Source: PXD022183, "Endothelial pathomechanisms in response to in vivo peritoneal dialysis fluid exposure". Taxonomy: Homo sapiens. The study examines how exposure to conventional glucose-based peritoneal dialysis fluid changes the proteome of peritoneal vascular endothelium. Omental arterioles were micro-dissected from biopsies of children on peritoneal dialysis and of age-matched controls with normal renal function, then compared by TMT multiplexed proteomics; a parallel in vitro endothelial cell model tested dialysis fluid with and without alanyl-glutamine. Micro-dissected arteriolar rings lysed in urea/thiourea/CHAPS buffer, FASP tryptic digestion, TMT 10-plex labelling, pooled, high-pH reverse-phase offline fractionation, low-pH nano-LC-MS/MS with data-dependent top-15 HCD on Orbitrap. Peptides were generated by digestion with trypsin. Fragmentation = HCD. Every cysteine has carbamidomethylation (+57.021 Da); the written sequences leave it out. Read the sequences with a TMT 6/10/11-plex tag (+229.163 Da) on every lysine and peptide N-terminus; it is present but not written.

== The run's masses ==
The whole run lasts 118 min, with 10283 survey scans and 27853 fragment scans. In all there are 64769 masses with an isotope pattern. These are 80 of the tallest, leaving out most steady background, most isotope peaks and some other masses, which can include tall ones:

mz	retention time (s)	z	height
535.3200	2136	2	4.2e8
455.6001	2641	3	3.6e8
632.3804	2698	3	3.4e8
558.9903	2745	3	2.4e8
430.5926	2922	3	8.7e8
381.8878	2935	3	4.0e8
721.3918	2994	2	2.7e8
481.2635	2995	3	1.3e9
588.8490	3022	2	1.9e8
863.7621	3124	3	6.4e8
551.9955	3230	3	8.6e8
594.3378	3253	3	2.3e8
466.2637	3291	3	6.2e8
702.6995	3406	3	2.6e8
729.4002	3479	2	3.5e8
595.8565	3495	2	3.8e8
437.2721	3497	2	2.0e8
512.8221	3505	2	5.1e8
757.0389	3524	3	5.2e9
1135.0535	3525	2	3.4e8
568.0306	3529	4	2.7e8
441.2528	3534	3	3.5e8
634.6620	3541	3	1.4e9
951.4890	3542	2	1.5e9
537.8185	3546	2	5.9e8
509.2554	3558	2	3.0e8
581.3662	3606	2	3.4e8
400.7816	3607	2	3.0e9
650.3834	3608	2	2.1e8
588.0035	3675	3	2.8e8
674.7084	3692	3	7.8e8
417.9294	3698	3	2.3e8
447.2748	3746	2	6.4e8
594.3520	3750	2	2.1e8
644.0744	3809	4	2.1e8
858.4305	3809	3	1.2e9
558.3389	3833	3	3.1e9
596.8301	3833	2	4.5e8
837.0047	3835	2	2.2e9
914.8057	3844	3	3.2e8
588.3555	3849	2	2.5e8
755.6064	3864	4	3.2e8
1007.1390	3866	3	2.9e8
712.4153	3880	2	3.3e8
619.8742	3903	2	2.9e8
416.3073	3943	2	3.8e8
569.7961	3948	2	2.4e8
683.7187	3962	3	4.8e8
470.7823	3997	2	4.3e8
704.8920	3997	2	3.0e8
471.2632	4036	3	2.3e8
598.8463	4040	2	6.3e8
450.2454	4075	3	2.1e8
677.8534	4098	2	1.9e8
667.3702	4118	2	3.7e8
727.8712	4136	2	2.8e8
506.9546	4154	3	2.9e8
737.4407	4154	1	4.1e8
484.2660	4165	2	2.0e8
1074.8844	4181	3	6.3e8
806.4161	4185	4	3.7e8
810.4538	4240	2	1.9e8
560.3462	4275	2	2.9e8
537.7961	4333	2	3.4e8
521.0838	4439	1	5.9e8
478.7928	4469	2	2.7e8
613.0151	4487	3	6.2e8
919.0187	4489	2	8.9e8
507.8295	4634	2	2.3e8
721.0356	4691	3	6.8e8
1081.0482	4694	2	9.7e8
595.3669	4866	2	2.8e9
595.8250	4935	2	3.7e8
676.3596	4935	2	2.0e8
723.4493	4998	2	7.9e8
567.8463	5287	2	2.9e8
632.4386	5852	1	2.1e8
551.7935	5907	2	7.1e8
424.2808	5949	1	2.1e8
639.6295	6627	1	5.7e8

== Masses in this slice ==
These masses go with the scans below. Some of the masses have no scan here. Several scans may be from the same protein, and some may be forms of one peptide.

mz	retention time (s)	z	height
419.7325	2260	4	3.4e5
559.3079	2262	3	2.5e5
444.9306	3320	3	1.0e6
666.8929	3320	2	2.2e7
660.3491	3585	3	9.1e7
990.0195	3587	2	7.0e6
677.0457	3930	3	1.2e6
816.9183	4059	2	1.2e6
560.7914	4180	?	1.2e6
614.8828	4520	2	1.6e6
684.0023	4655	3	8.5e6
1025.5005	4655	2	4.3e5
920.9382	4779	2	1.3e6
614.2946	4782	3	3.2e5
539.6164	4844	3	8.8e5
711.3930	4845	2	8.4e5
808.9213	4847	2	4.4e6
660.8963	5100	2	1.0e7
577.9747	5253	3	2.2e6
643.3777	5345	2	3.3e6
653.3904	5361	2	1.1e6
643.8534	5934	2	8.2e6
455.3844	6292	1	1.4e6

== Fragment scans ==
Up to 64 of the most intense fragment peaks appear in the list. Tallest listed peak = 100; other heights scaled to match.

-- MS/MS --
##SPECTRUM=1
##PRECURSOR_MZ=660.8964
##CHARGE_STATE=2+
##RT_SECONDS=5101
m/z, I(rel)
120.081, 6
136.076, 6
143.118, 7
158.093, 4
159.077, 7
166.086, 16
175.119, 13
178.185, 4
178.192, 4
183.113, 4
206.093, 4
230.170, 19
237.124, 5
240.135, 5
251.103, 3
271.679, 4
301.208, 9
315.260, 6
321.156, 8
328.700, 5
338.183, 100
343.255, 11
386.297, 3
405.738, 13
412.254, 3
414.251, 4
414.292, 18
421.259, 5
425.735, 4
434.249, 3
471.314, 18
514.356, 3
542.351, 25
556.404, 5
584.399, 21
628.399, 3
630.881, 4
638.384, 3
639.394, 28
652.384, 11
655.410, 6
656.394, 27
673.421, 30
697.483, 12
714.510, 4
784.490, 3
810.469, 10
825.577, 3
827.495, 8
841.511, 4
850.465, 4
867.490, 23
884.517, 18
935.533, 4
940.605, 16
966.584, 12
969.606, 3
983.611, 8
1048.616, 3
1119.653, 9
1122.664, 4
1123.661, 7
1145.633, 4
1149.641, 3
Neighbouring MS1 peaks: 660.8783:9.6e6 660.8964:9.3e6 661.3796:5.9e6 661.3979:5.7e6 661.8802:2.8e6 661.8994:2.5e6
Peak assignments: {"175.12": "y1 +R", "338.18": "y2 +Y", "343.26": "b1 +L", "471.31": "b3 +GA", "584.40": "b4 +L", "983.61": "b9", "158.09": "y1-17", "321.16": "y2-17", "315.26": "a1", "556.40": "a4", "652.38": "precursor-17^2+", "136.08": "Y immonium", "230.17": "whole tag"}
Rank 1: LGALAASGLYR
Confidence: 65%
Alternatives: none found
From: Isoform 2 of LIM and senescent cell antigen-like-containing domain protein 2 (LIMS2, Q7Z4I7-2), if the peptide is right

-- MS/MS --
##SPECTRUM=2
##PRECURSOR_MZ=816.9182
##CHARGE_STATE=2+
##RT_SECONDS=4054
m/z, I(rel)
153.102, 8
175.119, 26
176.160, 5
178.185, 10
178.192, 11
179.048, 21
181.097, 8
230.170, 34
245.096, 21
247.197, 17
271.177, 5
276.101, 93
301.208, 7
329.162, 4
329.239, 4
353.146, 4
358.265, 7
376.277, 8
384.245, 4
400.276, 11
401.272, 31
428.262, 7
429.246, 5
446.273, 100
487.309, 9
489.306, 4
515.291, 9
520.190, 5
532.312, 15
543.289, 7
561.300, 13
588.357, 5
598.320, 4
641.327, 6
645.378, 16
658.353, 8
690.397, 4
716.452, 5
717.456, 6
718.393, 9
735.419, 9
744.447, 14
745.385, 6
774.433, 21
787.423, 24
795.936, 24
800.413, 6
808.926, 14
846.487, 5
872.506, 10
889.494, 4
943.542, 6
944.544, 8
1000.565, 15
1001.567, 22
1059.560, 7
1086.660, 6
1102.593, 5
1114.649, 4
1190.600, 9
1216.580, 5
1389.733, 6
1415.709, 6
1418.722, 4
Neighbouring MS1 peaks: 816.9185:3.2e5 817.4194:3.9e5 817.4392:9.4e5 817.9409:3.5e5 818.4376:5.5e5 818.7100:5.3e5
Peak assignments: {"179.05": "y1 +C", "276.10": "y2 +P", "520.19": "y4 +PM(ox)", "301.21": "b1 +A", "400.28": "b2 +V", "487.31": "b3 +S", "588.36": "b4 +T", "645.38": "b5 +G", "744.45": "b6 +V", "872.51": "b7 +Q", "943.54": "b8 +A", "1000.57": "b9 +G", "716.45": "a6", "230.17": "whole tag"}
Rank 1: AVSTGVQAGIPM(ox)PC
Confidence: 70%
Alternatives: AVSTGVQAGIP(ox)MPC (prob. 25%)
The doubt is over which residue is modified.
From: 6-phosphogluconate dehydrogenase, decarboxylating (PGD, P52209)

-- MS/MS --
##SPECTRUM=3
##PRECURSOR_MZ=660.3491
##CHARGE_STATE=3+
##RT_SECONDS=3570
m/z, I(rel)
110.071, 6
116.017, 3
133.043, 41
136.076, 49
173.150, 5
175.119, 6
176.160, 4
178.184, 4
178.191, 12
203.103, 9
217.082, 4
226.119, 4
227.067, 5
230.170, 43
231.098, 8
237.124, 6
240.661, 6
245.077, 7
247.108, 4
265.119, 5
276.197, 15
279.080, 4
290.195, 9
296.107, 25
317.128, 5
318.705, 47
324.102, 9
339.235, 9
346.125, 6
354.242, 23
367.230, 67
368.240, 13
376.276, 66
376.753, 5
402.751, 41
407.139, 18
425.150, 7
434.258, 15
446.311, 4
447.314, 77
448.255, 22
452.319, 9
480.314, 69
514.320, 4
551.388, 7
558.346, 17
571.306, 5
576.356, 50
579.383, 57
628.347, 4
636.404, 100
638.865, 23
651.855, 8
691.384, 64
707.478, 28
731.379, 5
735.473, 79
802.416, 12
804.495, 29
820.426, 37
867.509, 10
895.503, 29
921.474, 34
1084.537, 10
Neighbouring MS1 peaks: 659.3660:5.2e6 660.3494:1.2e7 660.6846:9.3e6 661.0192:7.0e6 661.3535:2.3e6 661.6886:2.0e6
Peak assignments: {"376.28": "y1 +K", "447.31": "y2 +A", "576.36": "y3 +E", "691.38": "y4 +D", "820.43": "y5 +E", "921.47": "y6 +T", "1084.54": "y7 +Y", "367.23": "b1 +H", "480.31": "b2 +L", "240.66": "b2^2+", "579.38": "b3 +V", "290.20": "b3^2+", "636.40": "b4 +G", "318.71": "b4^2+", "735.47": "b5 +V", "368.24": "b5^2+", "895.50": "b6 +C", "448.26": "b6^2+", "558.35": "y3-18", "802.42": "y5-18", "571.31": "b8-18^2+", "339.24": "a1", "452.32": "a2", "551.39": "a3", "707.48": "a5", "867.51": "a6", "203.10": "internal TE-28", "217.08": "internal ED-28", "227.07": "internal ED-18", "231.10": "internal TE", "237.12": "internal YT-28", "245.08": "internal ED", "247.11": "internal YT-18", "265.12": "internal YT", "296.11": "internal CY-28", "317.13": "internal GVC", "324.10": "internal CY", "346.13": "internal TED", "407.14": "internal CYT-18", "425.15": "internal CYT", "110.07": "H immonium", "133.04": "C(cam) immonium", "136.08": "Y immonium", "230.17": "whole tag"}
Rank 1: HLVGVCYTEDEAK
Confidence: 99%
Alternatives: none found
From: Cytochrome c1, heme protein, mitochondrial (CYC1, P08574)

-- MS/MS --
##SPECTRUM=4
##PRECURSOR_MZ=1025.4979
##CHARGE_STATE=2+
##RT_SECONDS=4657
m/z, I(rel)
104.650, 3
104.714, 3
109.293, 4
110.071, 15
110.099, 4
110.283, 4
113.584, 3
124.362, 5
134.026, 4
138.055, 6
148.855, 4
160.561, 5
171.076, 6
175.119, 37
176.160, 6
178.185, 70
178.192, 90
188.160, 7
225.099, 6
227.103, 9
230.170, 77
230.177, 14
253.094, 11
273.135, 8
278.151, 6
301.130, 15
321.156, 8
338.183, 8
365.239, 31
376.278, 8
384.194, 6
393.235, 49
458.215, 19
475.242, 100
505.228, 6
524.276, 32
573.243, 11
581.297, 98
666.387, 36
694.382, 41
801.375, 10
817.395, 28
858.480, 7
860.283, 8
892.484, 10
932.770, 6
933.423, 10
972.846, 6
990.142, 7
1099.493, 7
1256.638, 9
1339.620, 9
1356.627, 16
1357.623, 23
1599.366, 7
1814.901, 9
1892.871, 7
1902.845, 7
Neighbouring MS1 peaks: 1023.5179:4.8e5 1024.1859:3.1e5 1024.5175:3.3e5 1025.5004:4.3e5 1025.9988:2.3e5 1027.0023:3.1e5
Peak assignments: {"175.12": "y1 +R", "338.18": "y2 +Y", "475.24": "y3 +H", "817.40": "y6 +NLD", "1356.63": "y11", "393.24": "b1 +Y", "524.28": "b2 +M", "581.30": "b3 +G", "694.38": "b4 +L", "892.48": "b6 +PT", "321.16": "y2-17", "458.22": "y3-17", "573.24": "y4-17", "365.24": "a1", "666.39": "a4", "225.10": "internal DH-28", "227.10": "internal PE", "253.09": "internal DH", "273.14": "internal HY-28", "301.13": "internal HY", "110.07": "H immonium", "230.17": "whole tag", "1357.62": "y11 isotope"}
Rank 1: YMGLPTPEDNLDHYR
Confidence: 99%
Alternatives: none found
From: Dipeptidyl peptidase 4 (DPP4, P27487)

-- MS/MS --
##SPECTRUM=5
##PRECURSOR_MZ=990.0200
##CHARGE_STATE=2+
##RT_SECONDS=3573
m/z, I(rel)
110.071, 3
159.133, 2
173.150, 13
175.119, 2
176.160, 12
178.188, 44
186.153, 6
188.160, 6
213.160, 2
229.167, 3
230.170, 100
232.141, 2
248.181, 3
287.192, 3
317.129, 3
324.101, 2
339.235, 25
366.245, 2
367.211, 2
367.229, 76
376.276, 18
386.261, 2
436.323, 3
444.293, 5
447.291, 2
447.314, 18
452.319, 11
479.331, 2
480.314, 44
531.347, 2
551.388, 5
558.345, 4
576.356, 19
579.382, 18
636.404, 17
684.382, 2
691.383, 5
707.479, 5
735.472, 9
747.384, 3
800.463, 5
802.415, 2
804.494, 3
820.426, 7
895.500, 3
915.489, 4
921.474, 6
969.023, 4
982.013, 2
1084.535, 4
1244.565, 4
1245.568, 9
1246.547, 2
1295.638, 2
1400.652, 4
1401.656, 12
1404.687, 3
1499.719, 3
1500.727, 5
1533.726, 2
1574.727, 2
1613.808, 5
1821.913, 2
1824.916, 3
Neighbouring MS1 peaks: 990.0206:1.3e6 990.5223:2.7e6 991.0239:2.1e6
The same neutral mass as scan 3, in a different charge state and at about the same time. The peaks in common include scan 3's b6, y1, y2, y3, y4, y5, y6 and y7.
Peak assignments: {"376.28": "y1 +K", "447.31": "y2 +A", "576.36": "y3 +E", "691.38": "y4 +D", "820.43": "y5 +E", "921.47": "y6 +T", "1084.54": "y7 +Y", "1244.57": "y8 +C", "1400.65": "y10 +GV", "1499.72": "y11 +V", "367.23": "b1 +H", "480.31": "b2 +L", "579.38": "b3 +V", "636.40": "b4 +G", "735.47": "b5 +V", "895.50": "b6 +C", "558.35": "y3-18", "802.42": "y5-18", "339.24": "a1", "452.32": "a2", "551.39": "a3", "707.48": "a5", "213.16": "internal LV", "317.13": "internal GVC", "324.10": "internal CY", "110.07": "H immonium", "230.17": "whole tag", "1500.73": "y11 isotope"}
Rank 1: HLVGVCYTEDEAK
Confidence: 99%
Alternatives: none found
From: Cytochrome c1, heme protein, mitochondrial (CYC1, P08574)

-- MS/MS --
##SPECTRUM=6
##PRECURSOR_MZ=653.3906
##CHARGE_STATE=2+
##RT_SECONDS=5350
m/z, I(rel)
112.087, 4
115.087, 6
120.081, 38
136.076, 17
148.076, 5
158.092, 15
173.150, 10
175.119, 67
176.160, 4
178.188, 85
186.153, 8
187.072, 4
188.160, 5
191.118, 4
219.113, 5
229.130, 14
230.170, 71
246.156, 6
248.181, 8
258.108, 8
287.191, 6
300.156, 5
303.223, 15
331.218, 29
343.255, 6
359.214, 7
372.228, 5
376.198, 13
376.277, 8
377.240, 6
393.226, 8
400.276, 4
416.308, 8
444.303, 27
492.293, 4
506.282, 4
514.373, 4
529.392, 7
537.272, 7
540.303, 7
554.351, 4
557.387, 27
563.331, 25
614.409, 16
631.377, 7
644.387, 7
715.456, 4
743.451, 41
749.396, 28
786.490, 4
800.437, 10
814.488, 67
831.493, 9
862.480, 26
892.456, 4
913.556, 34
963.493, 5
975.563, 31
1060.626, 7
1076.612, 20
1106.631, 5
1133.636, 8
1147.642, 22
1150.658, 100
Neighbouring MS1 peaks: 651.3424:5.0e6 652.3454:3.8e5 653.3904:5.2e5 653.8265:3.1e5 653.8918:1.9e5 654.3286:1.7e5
Peak assignments: {"175.12": "y1 +R", "246.16": "y2 +A", "393.23": "y3 +F", "492.29": "y4 +V", "563.33": "y5 +A", "749.40": "y7 +GE", "862.48": "y8 +I", "975.56": "y9 +L", "331.22": "b1 +T", "444.30": "b2 +L", "557.39": "b3 +I", "614.41": "b4 +G", "743.45": "b5 +E", "814.49": "b6 +A", "913.56": "b7 +V", "1060.63": "b8 +F", "158.09": "y1-17", "229.13": "y2-17", "376.20": "y3-17", "303.22": "a1", "416.31": "a2", "529.39": "a3", "715.46": "a5", "786.49": "a6", "644.39": "precursor-18^2+", "187.07": "internal GE", "191.12": "internal FA-28", "219.11": "internal FA", "258.11": "internal GEA", "300.16": "internal IGE", "112.09": "R-17 immonium", "120.08": "F immonium", "230.17": "whole tag"}
Rank 1: TLIGEAVFAR
Confidence: 99%
Alternatives: none found
From: 6-phosphogluconate dehydrogenase, decarboxylating (PGD, P52209)

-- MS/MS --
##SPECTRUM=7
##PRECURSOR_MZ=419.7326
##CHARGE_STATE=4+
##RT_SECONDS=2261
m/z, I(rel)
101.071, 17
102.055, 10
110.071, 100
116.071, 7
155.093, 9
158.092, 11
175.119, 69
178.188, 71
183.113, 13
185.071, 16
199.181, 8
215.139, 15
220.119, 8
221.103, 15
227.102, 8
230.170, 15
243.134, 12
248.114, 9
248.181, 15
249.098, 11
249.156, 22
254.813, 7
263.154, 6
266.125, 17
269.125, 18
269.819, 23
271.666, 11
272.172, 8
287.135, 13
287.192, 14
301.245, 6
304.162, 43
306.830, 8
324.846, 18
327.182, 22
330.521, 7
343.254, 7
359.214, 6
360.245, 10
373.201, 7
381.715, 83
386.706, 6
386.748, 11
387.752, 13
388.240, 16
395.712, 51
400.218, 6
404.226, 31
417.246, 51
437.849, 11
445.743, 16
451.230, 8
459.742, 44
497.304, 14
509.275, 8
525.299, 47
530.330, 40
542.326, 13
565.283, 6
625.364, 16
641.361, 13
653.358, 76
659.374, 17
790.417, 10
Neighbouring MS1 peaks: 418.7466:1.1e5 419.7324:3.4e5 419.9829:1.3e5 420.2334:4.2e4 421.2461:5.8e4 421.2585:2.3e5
Peak assignments: {"175.12": "y1 +R", "304.16": "y2 +E", "417.25": "y3 +I", "530.33": "y4 +L", "659.37": "y5 +E", "287.19": "b1 +G", "388.24": "b2 +T", "525.30": "b3 +H", "263.15": "b3^2+", "653.36": "b4 +Q", "327.18": "b4^2+", "790.42": "b5 +H", "395.71": "b5^2+", "459.74": "b6^2+ +Q", "306.83": "b6^3+", "509.28": "b7^2+ +V", "158.09": "y1-17", "287.14": "y2-17", "400.22": "y3-17", "641.36": "y5-18", "386.71": "b5-18^2+", "451.23": "b6-17^2+", "565.28": "b8-17^2+", "360.25": "a2", "497.30": "a3", "625.36": "a4", "215.14": "internal EL-28", "243.13": "internal EL", "266.13": "internal HQ", "101.07": "Q immonium", "102.06": "E immonium", "110.07": "H immonium", "230.17": "whole tag"}
Rank 1: GTHQHQVELIER
Confidence: 99%
Alternatives: none found
From: E3 ubiquitin-protein ligase BRE1A (RNF20, Q5VTR2)

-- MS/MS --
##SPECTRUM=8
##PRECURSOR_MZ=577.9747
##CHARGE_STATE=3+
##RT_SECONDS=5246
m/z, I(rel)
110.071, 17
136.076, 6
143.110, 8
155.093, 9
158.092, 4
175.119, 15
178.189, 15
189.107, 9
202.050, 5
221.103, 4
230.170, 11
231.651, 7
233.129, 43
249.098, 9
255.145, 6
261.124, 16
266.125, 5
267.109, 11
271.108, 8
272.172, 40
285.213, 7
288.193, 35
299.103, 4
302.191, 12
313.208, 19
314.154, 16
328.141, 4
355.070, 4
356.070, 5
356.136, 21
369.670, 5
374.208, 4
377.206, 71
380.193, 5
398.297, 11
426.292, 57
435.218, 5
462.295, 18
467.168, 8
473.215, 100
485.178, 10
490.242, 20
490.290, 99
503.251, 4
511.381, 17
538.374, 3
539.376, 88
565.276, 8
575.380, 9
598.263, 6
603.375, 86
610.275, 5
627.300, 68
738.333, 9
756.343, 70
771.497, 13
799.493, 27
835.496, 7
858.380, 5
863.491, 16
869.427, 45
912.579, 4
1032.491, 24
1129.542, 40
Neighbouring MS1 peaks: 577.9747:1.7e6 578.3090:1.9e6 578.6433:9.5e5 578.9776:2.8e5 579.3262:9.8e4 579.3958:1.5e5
Peak assignments: {"175.12": "y1 +R", "272.17": "y2 +P", "490.24": "y3 +W(diox)", "627.30": "y4 +H", "314.15": "y4^2+", "756.34": "y5 +E", "869.43": "y6 +I", "435.22": "y6^2+", "1032.49": "y7 +Y", "1129.54": "y8 +P", "565.28": "y8^2+", "377.21": "b1 +M(ox)", "490.29": "b2 +L", "603.38": "b3 +I", "863.49": "b5 +PY", "158.09": "y1-17", "255.15": "y2-17", "473.22": "y3-17", "610.28": "y4-17", "738.33": "y5-18", "369.67": "y5-18^2+", "426.29": "b2-64", "539.38": "b3-64", "799.49": "b5-64", "912.58": "b6-64", "462.30": "a2", "575.38": "a3", "835.50": "a5", "233.13": "internal PY-28", "249.10": "internal EH-18", "261.12": "internal PY", "267.11": "internal EH", "328.14": "internal HW(diox)-28", "356.14": "internal HW(diox)", "374.21": "internal IPY", "380.19": "internal IEH", "467.17": "internal EHW(diox)-18", "485.18": "internal EHW(diox)", "503.25": "internal PYIE", "598.26": "internal IEHW(diox)", "858.38": "internal PYIEHW(diox)", "110.07": "H immonium", "136.08": "Y immonium", "230.17": "whole tag"}
Rank 1: M(ox)LIPYIEHW(diox)PR
Confidence: 90%
Alternatives: none found
From: Ubiquinone biosynthesis protein COQ9, mitochondrial (COQ9, O75208)

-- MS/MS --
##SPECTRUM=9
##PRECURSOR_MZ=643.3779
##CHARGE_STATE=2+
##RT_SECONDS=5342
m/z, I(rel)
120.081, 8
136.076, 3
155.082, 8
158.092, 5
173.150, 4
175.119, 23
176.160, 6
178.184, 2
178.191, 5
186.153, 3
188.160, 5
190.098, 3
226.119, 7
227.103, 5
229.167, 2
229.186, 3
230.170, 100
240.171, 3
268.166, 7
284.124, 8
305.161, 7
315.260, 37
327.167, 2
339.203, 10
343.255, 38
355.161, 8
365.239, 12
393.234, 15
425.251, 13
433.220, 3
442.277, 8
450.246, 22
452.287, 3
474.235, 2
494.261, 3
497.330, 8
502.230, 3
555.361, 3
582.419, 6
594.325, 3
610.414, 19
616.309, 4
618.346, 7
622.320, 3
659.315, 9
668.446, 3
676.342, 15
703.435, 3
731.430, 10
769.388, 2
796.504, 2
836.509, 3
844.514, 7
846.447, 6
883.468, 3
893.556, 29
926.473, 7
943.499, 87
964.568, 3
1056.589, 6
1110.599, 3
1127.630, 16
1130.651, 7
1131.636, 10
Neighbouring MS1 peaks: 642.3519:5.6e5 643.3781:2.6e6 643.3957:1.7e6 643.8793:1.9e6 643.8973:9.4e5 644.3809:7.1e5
Peak assignments: {"175.12": "y1 +R", "450.25": "y4 +GAF", "676.34": "y6 +PE", "846.45": "y8 +GL", "943.50": "y9 +P", "343.26": "b1 +L", "497.33": "b3 +PG", "610.41": "b4 +L", "836.51": "b6 +PE", "964.57": "b8 +GA", "158.09": "y1-17", "305.16": "y2-17", "433.22": "y4-17", "659.32": "y6-17", "926.47": "y9-17", "315.26": "a1", "582.42": "a4", "155.08": "internal PG", "227.10": "internal PE", "268.17": "internal PGL", "284.12": "internal PEG", "355.16": "internal PEGA", "494.26": "internal PGLPE", "502.23": "internal PEGAF", "120.08": "F immonium", "230.17": "whole tag"}
Rank 1: LPGLPEGAFR
Confidence: 99%
Alternatives: none found
From: Immunoglobulin superfamily containing leucine-rich repeat protein (ISLR, O14498)

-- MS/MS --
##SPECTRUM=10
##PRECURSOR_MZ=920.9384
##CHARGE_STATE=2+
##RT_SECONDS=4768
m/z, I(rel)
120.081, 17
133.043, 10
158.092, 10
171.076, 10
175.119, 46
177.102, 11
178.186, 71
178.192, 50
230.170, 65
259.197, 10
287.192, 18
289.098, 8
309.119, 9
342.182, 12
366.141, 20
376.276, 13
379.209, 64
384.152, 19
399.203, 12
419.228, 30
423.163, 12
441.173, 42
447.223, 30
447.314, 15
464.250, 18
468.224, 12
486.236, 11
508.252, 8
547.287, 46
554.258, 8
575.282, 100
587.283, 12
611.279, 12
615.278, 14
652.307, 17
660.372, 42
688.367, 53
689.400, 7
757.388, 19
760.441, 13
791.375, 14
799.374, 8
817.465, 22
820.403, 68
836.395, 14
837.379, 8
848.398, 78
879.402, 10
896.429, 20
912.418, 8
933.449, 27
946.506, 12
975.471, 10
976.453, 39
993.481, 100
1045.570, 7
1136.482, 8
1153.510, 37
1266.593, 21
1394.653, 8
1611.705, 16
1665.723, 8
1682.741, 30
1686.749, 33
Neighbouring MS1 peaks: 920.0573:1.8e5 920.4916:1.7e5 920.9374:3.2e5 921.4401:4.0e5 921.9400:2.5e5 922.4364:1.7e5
Peak assignments: {"175.12": "y1 +R", "379.21": "y3 +GF", "508.25": "y4 +E", "652.31": "y6 +GS", "799.37": "y7 +F", "896.43": "y8 +P", "993.48": "y9 +P", "1153.51": "y10 +C", "1266.59": "y11 +L", "1394.65": "y12 +Q", "287.19": "b1 +G", "447.22": "b2 +C", "575.28": "b3 +Q", "688.37": "b4 +L", "848.40": "b5 +C", "158.09": "y1-17", "879.40": "y8-17", "975.47": "y9-18", "976.45": "y9-17", "1136.48": "y10-17", "259.20": "a1", "419.23": "a2", "547.29": "a3", "660.37": "a4", "820.40": "a5", "912.42": "precursor-17^2+", "289.10": "internal CQ", "342.18": "internal PPF", "399.20": "internal PPFG", "468.22": "internal LCPP", "486.24": "internal PPFGS", "615.28": "internal PPFGSE", "120.08": "F immonium", "133.04": "C(cam) immonium", "230.17": "whole tag"}
Rank 1: GCQLCPPFGSEGFR
Confidence: 99%
Alternatives: none found
From: Latent-transforming growth factor beta-binding protein 4 (LTBP4, Q8N2S1)

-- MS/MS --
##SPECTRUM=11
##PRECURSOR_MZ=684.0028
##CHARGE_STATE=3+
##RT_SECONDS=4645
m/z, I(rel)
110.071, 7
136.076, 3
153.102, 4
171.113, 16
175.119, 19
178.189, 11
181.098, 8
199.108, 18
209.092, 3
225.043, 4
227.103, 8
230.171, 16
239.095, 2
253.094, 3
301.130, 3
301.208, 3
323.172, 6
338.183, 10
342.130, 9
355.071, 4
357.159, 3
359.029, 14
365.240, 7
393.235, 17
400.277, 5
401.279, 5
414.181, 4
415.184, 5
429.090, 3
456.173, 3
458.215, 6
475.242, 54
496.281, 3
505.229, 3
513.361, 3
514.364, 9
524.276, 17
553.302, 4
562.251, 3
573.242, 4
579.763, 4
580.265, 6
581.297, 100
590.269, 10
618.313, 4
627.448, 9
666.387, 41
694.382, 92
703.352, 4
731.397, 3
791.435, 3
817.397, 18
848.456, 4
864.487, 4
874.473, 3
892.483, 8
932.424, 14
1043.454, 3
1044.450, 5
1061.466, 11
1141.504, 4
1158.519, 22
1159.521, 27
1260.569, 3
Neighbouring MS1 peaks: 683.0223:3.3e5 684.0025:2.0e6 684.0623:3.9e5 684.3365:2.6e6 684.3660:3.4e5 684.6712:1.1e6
Same neutral mass as scan 4, in a different charge state and at about the same time. The peaks in common include scan 4's b2, b3, b4, b6, y1, y2, y3 and y6.
Peak assignments: {"175.12": "y1 +R", "338.18": "y2 +Y", "475.24": "y3 +H", "590.27": "y4 +D", "703.35": "y5 +L", "817.40": "y6 +N", "932.42": "y7 +D", "1061.47": "y8 +E", "1158.52": "y9 +P", "579.76": "y9^2+", "393.24": "b1 +Y", "524.28": "b2 +M", "581.30": "b3 +G", "694.38": "b4 +L", "791.44": "b5 +P", "892.48": "b6 +T", "458.22": "y3-17", "573.24": "y4-17", "1043.45": "y8-18", "1044.45": "y8-17", "874.47": "b6-18", "365.24": "a1", "496.28": "a2", "553.30": "a3", "666.39": "a4", "864.49": "a6", "171.11": "internal GL", "181.10": "internal PT-18", "199.11": "internal PT", "209.09": "internal PE-18", "227.10": "internal PE", "253.09": "internal DH", "301.13": "internal HY", "342.13": "internal PED", "456.17": "internal PEDN", "110.07": "H immonium", "136.08": "Y immonium", "230.17": "whole tag", "580.27": "y9^2+ isotope", "1159.52": "y9 isotope"}
Rank 1: YMGLPTPEDNLDHYR
Confidence: 99%
Alternatives: none found
From: Dipeptidyl peptidase 4 (DPP4, P27487)

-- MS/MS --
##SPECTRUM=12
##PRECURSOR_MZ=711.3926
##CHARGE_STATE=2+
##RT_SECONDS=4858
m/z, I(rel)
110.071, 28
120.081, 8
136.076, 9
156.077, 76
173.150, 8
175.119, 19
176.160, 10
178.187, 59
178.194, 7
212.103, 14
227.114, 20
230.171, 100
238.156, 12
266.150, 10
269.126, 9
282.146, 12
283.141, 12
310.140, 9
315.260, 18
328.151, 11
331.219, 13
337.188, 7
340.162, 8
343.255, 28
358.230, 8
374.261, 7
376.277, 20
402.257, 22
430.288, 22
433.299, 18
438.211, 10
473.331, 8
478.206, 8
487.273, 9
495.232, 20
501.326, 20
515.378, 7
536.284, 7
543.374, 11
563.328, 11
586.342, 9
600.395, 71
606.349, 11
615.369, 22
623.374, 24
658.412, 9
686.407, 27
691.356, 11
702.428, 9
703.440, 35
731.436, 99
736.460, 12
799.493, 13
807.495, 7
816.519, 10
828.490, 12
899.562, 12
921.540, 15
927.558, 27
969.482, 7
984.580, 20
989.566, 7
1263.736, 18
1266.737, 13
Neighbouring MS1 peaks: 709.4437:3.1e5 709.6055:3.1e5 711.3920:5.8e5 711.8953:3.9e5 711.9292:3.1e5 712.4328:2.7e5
Peak assignments: {"156.08": "y1 +H", "227.11": "y2 +A", "438.21": "y4 +PN", "495.23": "y5 +G", "691.36": "y7 +PV", "343.26": "b1 +I", "430.29": "b2 +S", "543.37": "b3 +L", "600.40": "b4 +G", "731.44": "b5 +M", "828.49": "b6 +P", "927.56": "b7 +V", "984.58": "b8 +G", "478.21": "y5-17", "315.26": "a1", "515.38": "a3", "703.44": "a5", "899.56": "a7", "212.10": "internal PN", "269.13": "internal GPN", "283.14": "internal PNA", "340.16": "internal GPNA", "536.28": "internal PVGPNA", "110.07": "H immonium", "230.17": "whole tag"}
Rank 1: ISLGMPVGPNAH
Confidence: 99%
Alternatives: none found
From: Splicing factor 3B subunit 2 (SF3B2, Q13435)

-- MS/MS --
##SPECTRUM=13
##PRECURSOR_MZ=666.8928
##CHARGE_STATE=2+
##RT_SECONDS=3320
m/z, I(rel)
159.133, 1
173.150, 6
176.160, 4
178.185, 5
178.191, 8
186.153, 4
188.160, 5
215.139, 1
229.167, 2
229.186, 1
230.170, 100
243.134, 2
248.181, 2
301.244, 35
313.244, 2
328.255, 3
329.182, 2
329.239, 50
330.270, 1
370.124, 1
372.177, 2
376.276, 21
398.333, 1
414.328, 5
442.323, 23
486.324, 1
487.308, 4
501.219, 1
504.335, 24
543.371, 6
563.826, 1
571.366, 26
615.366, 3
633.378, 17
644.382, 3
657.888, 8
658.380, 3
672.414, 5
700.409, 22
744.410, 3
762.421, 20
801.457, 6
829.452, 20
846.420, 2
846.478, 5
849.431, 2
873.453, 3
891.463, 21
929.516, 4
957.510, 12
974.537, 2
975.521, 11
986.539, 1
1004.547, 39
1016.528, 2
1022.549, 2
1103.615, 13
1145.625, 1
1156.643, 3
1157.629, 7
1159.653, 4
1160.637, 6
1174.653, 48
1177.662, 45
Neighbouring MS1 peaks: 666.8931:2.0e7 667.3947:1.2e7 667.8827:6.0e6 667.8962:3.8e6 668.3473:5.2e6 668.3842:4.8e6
Peak assignments: {"376.28": "y1 +K", "504.34": "y2 +Q", "633.38": "y3 +E", "762.42": "y4 +E", "891.46": "y5 +E", "1004.55": "y6 +L", "329.24": "b1 +V", "442.32": "b2 +L", "571.37": "b3 +E", "700.41": "b4 +E", "829.45": "b5 +E", "957.51": "b6 +Q", "486.32": "y2-18", "487.31": "y2-17", "615.37": "y3-18", "744.41": "y4-18", "873.45": "y5-18", "986.54": "y6-18", "301.24": "a1", "414.33": "a2", "543.37": "a3", "672.41": "a4", "801.46": "a5", "929.52": "a6", "657.89": "precursor-18^2+", "658.38": "precursor-17^2+", "215.14": "internal LE-28", "243.13": "internal LE", "372.18": "internal LEE", "501.22": "internal LEEE", "230.17": "whole tag"}
Rank 1: VLEEEQK
Confidence: 99%
Alternatives: none found
From: Ubiquinone biosynthesis protein COQ9, mitochondrial (COQ9, O75208)

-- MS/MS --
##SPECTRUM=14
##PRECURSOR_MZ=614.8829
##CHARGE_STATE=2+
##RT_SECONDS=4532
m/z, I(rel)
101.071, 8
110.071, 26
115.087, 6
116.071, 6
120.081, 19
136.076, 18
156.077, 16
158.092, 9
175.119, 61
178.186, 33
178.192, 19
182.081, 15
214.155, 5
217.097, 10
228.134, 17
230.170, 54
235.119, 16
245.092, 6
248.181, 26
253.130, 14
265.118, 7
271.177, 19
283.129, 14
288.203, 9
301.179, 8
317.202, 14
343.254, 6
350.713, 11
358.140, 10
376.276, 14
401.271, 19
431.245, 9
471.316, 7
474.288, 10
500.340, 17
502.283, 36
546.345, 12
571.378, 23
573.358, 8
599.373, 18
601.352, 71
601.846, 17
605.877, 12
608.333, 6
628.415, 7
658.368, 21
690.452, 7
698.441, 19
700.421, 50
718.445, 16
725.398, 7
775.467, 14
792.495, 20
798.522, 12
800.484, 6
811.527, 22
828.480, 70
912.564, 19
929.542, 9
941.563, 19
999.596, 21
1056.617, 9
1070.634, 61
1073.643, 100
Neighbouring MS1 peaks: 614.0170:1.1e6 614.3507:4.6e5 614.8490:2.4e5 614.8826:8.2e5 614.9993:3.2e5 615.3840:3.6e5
Peak assignments: {"175.12": "y1 +R", "288.20": "y2 +L", "628.42": "y5 +VQI", "798.52": "y7 +AV", "912.56": "y8 +N", "317.20": "b1 +S", "431.25": "b2 +N", "502.28": "b3 +A", "601.35": "b4 +V", "700.42": "b5 +V", "828.48": "b6 +Q", "941.56": "b7 +I", "158.09": "y1-17", "271.18": "y2-17", "474.29": "a3", "573.36": "a4", "800.48": "a6", "605.88": "precursor-18^2+", "101.07": "Q immonium", "230.17": "whole tag"}
Rank 1: SNAVVQILR
Confidence: 99%
Alternatives: none found
From: Glutaredoxin-related protein 5, mitochondrial (GLRX5, Q86SX6)

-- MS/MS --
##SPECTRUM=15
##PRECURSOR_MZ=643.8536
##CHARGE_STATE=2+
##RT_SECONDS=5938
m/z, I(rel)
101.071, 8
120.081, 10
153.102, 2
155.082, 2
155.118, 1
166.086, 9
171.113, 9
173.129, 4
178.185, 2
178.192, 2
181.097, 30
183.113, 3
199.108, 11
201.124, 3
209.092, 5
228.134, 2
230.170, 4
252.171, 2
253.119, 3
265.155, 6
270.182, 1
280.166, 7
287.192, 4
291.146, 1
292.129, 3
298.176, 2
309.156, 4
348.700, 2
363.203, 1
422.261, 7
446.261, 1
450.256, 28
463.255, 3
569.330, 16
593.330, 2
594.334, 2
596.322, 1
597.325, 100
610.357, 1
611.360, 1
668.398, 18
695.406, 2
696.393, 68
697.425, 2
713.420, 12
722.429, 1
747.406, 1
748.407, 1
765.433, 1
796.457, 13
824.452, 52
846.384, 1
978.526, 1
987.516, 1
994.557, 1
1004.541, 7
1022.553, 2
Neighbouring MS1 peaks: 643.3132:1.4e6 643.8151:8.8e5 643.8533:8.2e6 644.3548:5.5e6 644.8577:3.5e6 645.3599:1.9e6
Peak assignments: {"166.09": "y1 +F", "265.16": "y2 +V", "463.26": "y4 +PT", "287.19": "b1 +G", "450.26": "b2 +Y", "597.33": "b3 +F", "696.39": "b4 +V", "824.45": "b5 +Q", "1022.55": "b7 +PT", "1004.54": "b7-18", "422.26": "a2", "569.33": "a3", "668.40": "a4", "796.46": "a5", "994.56": "a7", "171.11": "internal PT-28", "173.13": "internal TV-28", "181.10": "internal PT-18", "183.11": "internal TV-18", "199.11": "internal PT", "201.12": "internal TV", "228.13": "internal VQ", "280.17": "internal PTV-18", "298.18": "internal PTV", "101.07": "Q immonium", "120.08": "F immonium", "230.17": "whole tag"}
Rank 1: GYFVQPTVF
Confidence: 99%
Alternatives: none found
From: Aldehyde dehydrogenase 1A1 (ALDH1A1, P00352)

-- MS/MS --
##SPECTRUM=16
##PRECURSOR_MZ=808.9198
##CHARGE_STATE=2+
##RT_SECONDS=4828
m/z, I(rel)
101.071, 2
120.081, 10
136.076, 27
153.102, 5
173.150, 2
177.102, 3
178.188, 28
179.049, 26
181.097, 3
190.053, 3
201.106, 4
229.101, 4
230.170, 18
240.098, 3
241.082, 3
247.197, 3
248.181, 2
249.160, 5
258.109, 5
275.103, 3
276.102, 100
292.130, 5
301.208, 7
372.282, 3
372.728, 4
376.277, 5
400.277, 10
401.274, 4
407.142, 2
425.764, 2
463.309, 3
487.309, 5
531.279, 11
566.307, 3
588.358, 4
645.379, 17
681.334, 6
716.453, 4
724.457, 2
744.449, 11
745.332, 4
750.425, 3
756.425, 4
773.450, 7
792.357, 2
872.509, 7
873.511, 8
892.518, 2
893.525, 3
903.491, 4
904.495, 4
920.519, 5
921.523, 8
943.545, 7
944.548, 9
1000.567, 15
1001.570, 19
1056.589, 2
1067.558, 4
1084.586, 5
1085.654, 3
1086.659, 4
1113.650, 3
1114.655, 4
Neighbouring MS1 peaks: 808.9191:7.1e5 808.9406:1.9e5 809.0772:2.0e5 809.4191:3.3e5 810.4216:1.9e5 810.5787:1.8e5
Peak assignments: {"179.05": "y1 +C", "276.10": "y2 +P", "407.14": "y3 +M", "745.33": "y7", "301.21": "b1 +A", "400.28": "b2 +V", "487.31": "b3 +S", "588.36": "b4 +T", "645.38": "b5 +G", "744.45": "b6 +V", "872.51": "b7 +Q", "943.55": "b8 +A", "1000.57": "b9 +G", "1113.65": "b10 +I", "372.28": "a2", "716.45": "a6", "1085.65": "a10", "201.11": "internal PM-28", "229.10": "internal PM", "101.07": "Q immonium", "230.17": "whole tag", "873.51": "b7 isotope", "1001.57": "b9 isotope", "1114.66": "b10 isotope"}
Rank 1: AVSTGVQAGIPMPC
Confidence: 99%
Alternatives: none found
From: 6-phosphogluconate dehydrogenase, decarboxylating (PGD, P52209)

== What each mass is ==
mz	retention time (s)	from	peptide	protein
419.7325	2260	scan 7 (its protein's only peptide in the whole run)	GTHQHQVELIER	RNF20 (rests on one peptide)
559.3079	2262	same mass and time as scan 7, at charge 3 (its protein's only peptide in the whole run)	GTHQHQVELIER	RNF20 (rests on one peptide)
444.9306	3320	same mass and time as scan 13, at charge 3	VLEEEQK	COQ9
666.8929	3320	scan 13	VLEEEQK	COQ9
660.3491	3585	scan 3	HLVGVCYTEDEAK	CYC1
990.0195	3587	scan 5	HLVGVCYTEDEAK	CYC1
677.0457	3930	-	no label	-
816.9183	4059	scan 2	AVSTGVQAGIPM(ox)PC (site uncertain)	PGD
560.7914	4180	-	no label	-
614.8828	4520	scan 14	SNAVVQILR	GLRX5
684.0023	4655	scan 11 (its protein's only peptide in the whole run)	YMGLPTPEDNLDHYR	DPP4 (rests on one peptide)
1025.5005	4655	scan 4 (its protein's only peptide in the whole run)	YMGLPTPEDNLDHYR	DPP4 (rests on one peptide)
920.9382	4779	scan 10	GCQLCPPFGSEGFR	LTBP4
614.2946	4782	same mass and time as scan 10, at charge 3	GCQLCPPFGSEGFR	LTBP4
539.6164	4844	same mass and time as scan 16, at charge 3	AVSTGVQAGIPMPC	PGD
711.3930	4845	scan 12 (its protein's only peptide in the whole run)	ISLGMPVGPNAH	SF3B2 (rests on one peptide)
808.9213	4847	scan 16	AVSTGVQAGIPMPC	PGD
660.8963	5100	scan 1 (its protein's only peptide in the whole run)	LGALAASGLYR (uncertain)	LIMS2, if the peptide is right (rests on one peptide)
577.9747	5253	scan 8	M(ox)LIPYIEHW(diox)PR	COQ9
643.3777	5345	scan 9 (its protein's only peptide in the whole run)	LPGLPEGAFR	ISLR (rests on one peptide)
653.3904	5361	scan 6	TLIGEAVFAR	PGD
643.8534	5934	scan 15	GYFVQPTVF	ALDH1A1
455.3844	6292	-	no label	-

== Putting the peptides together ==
- Scans 2, 6 and 16: 2 peptides of 6-phosphogluconate dehydrogenase, decarboxylating (PGD, P52209). These scans cover residues 279-288 and 409-422 of its 483 residues.
- Scans 8 and 13: 2 peptides of Ubiquinone biosynthesis protein COQ9, mitochondrial (COQ9, O75208). These scans cover residues 160-166 and 192-202 of its 318 residues.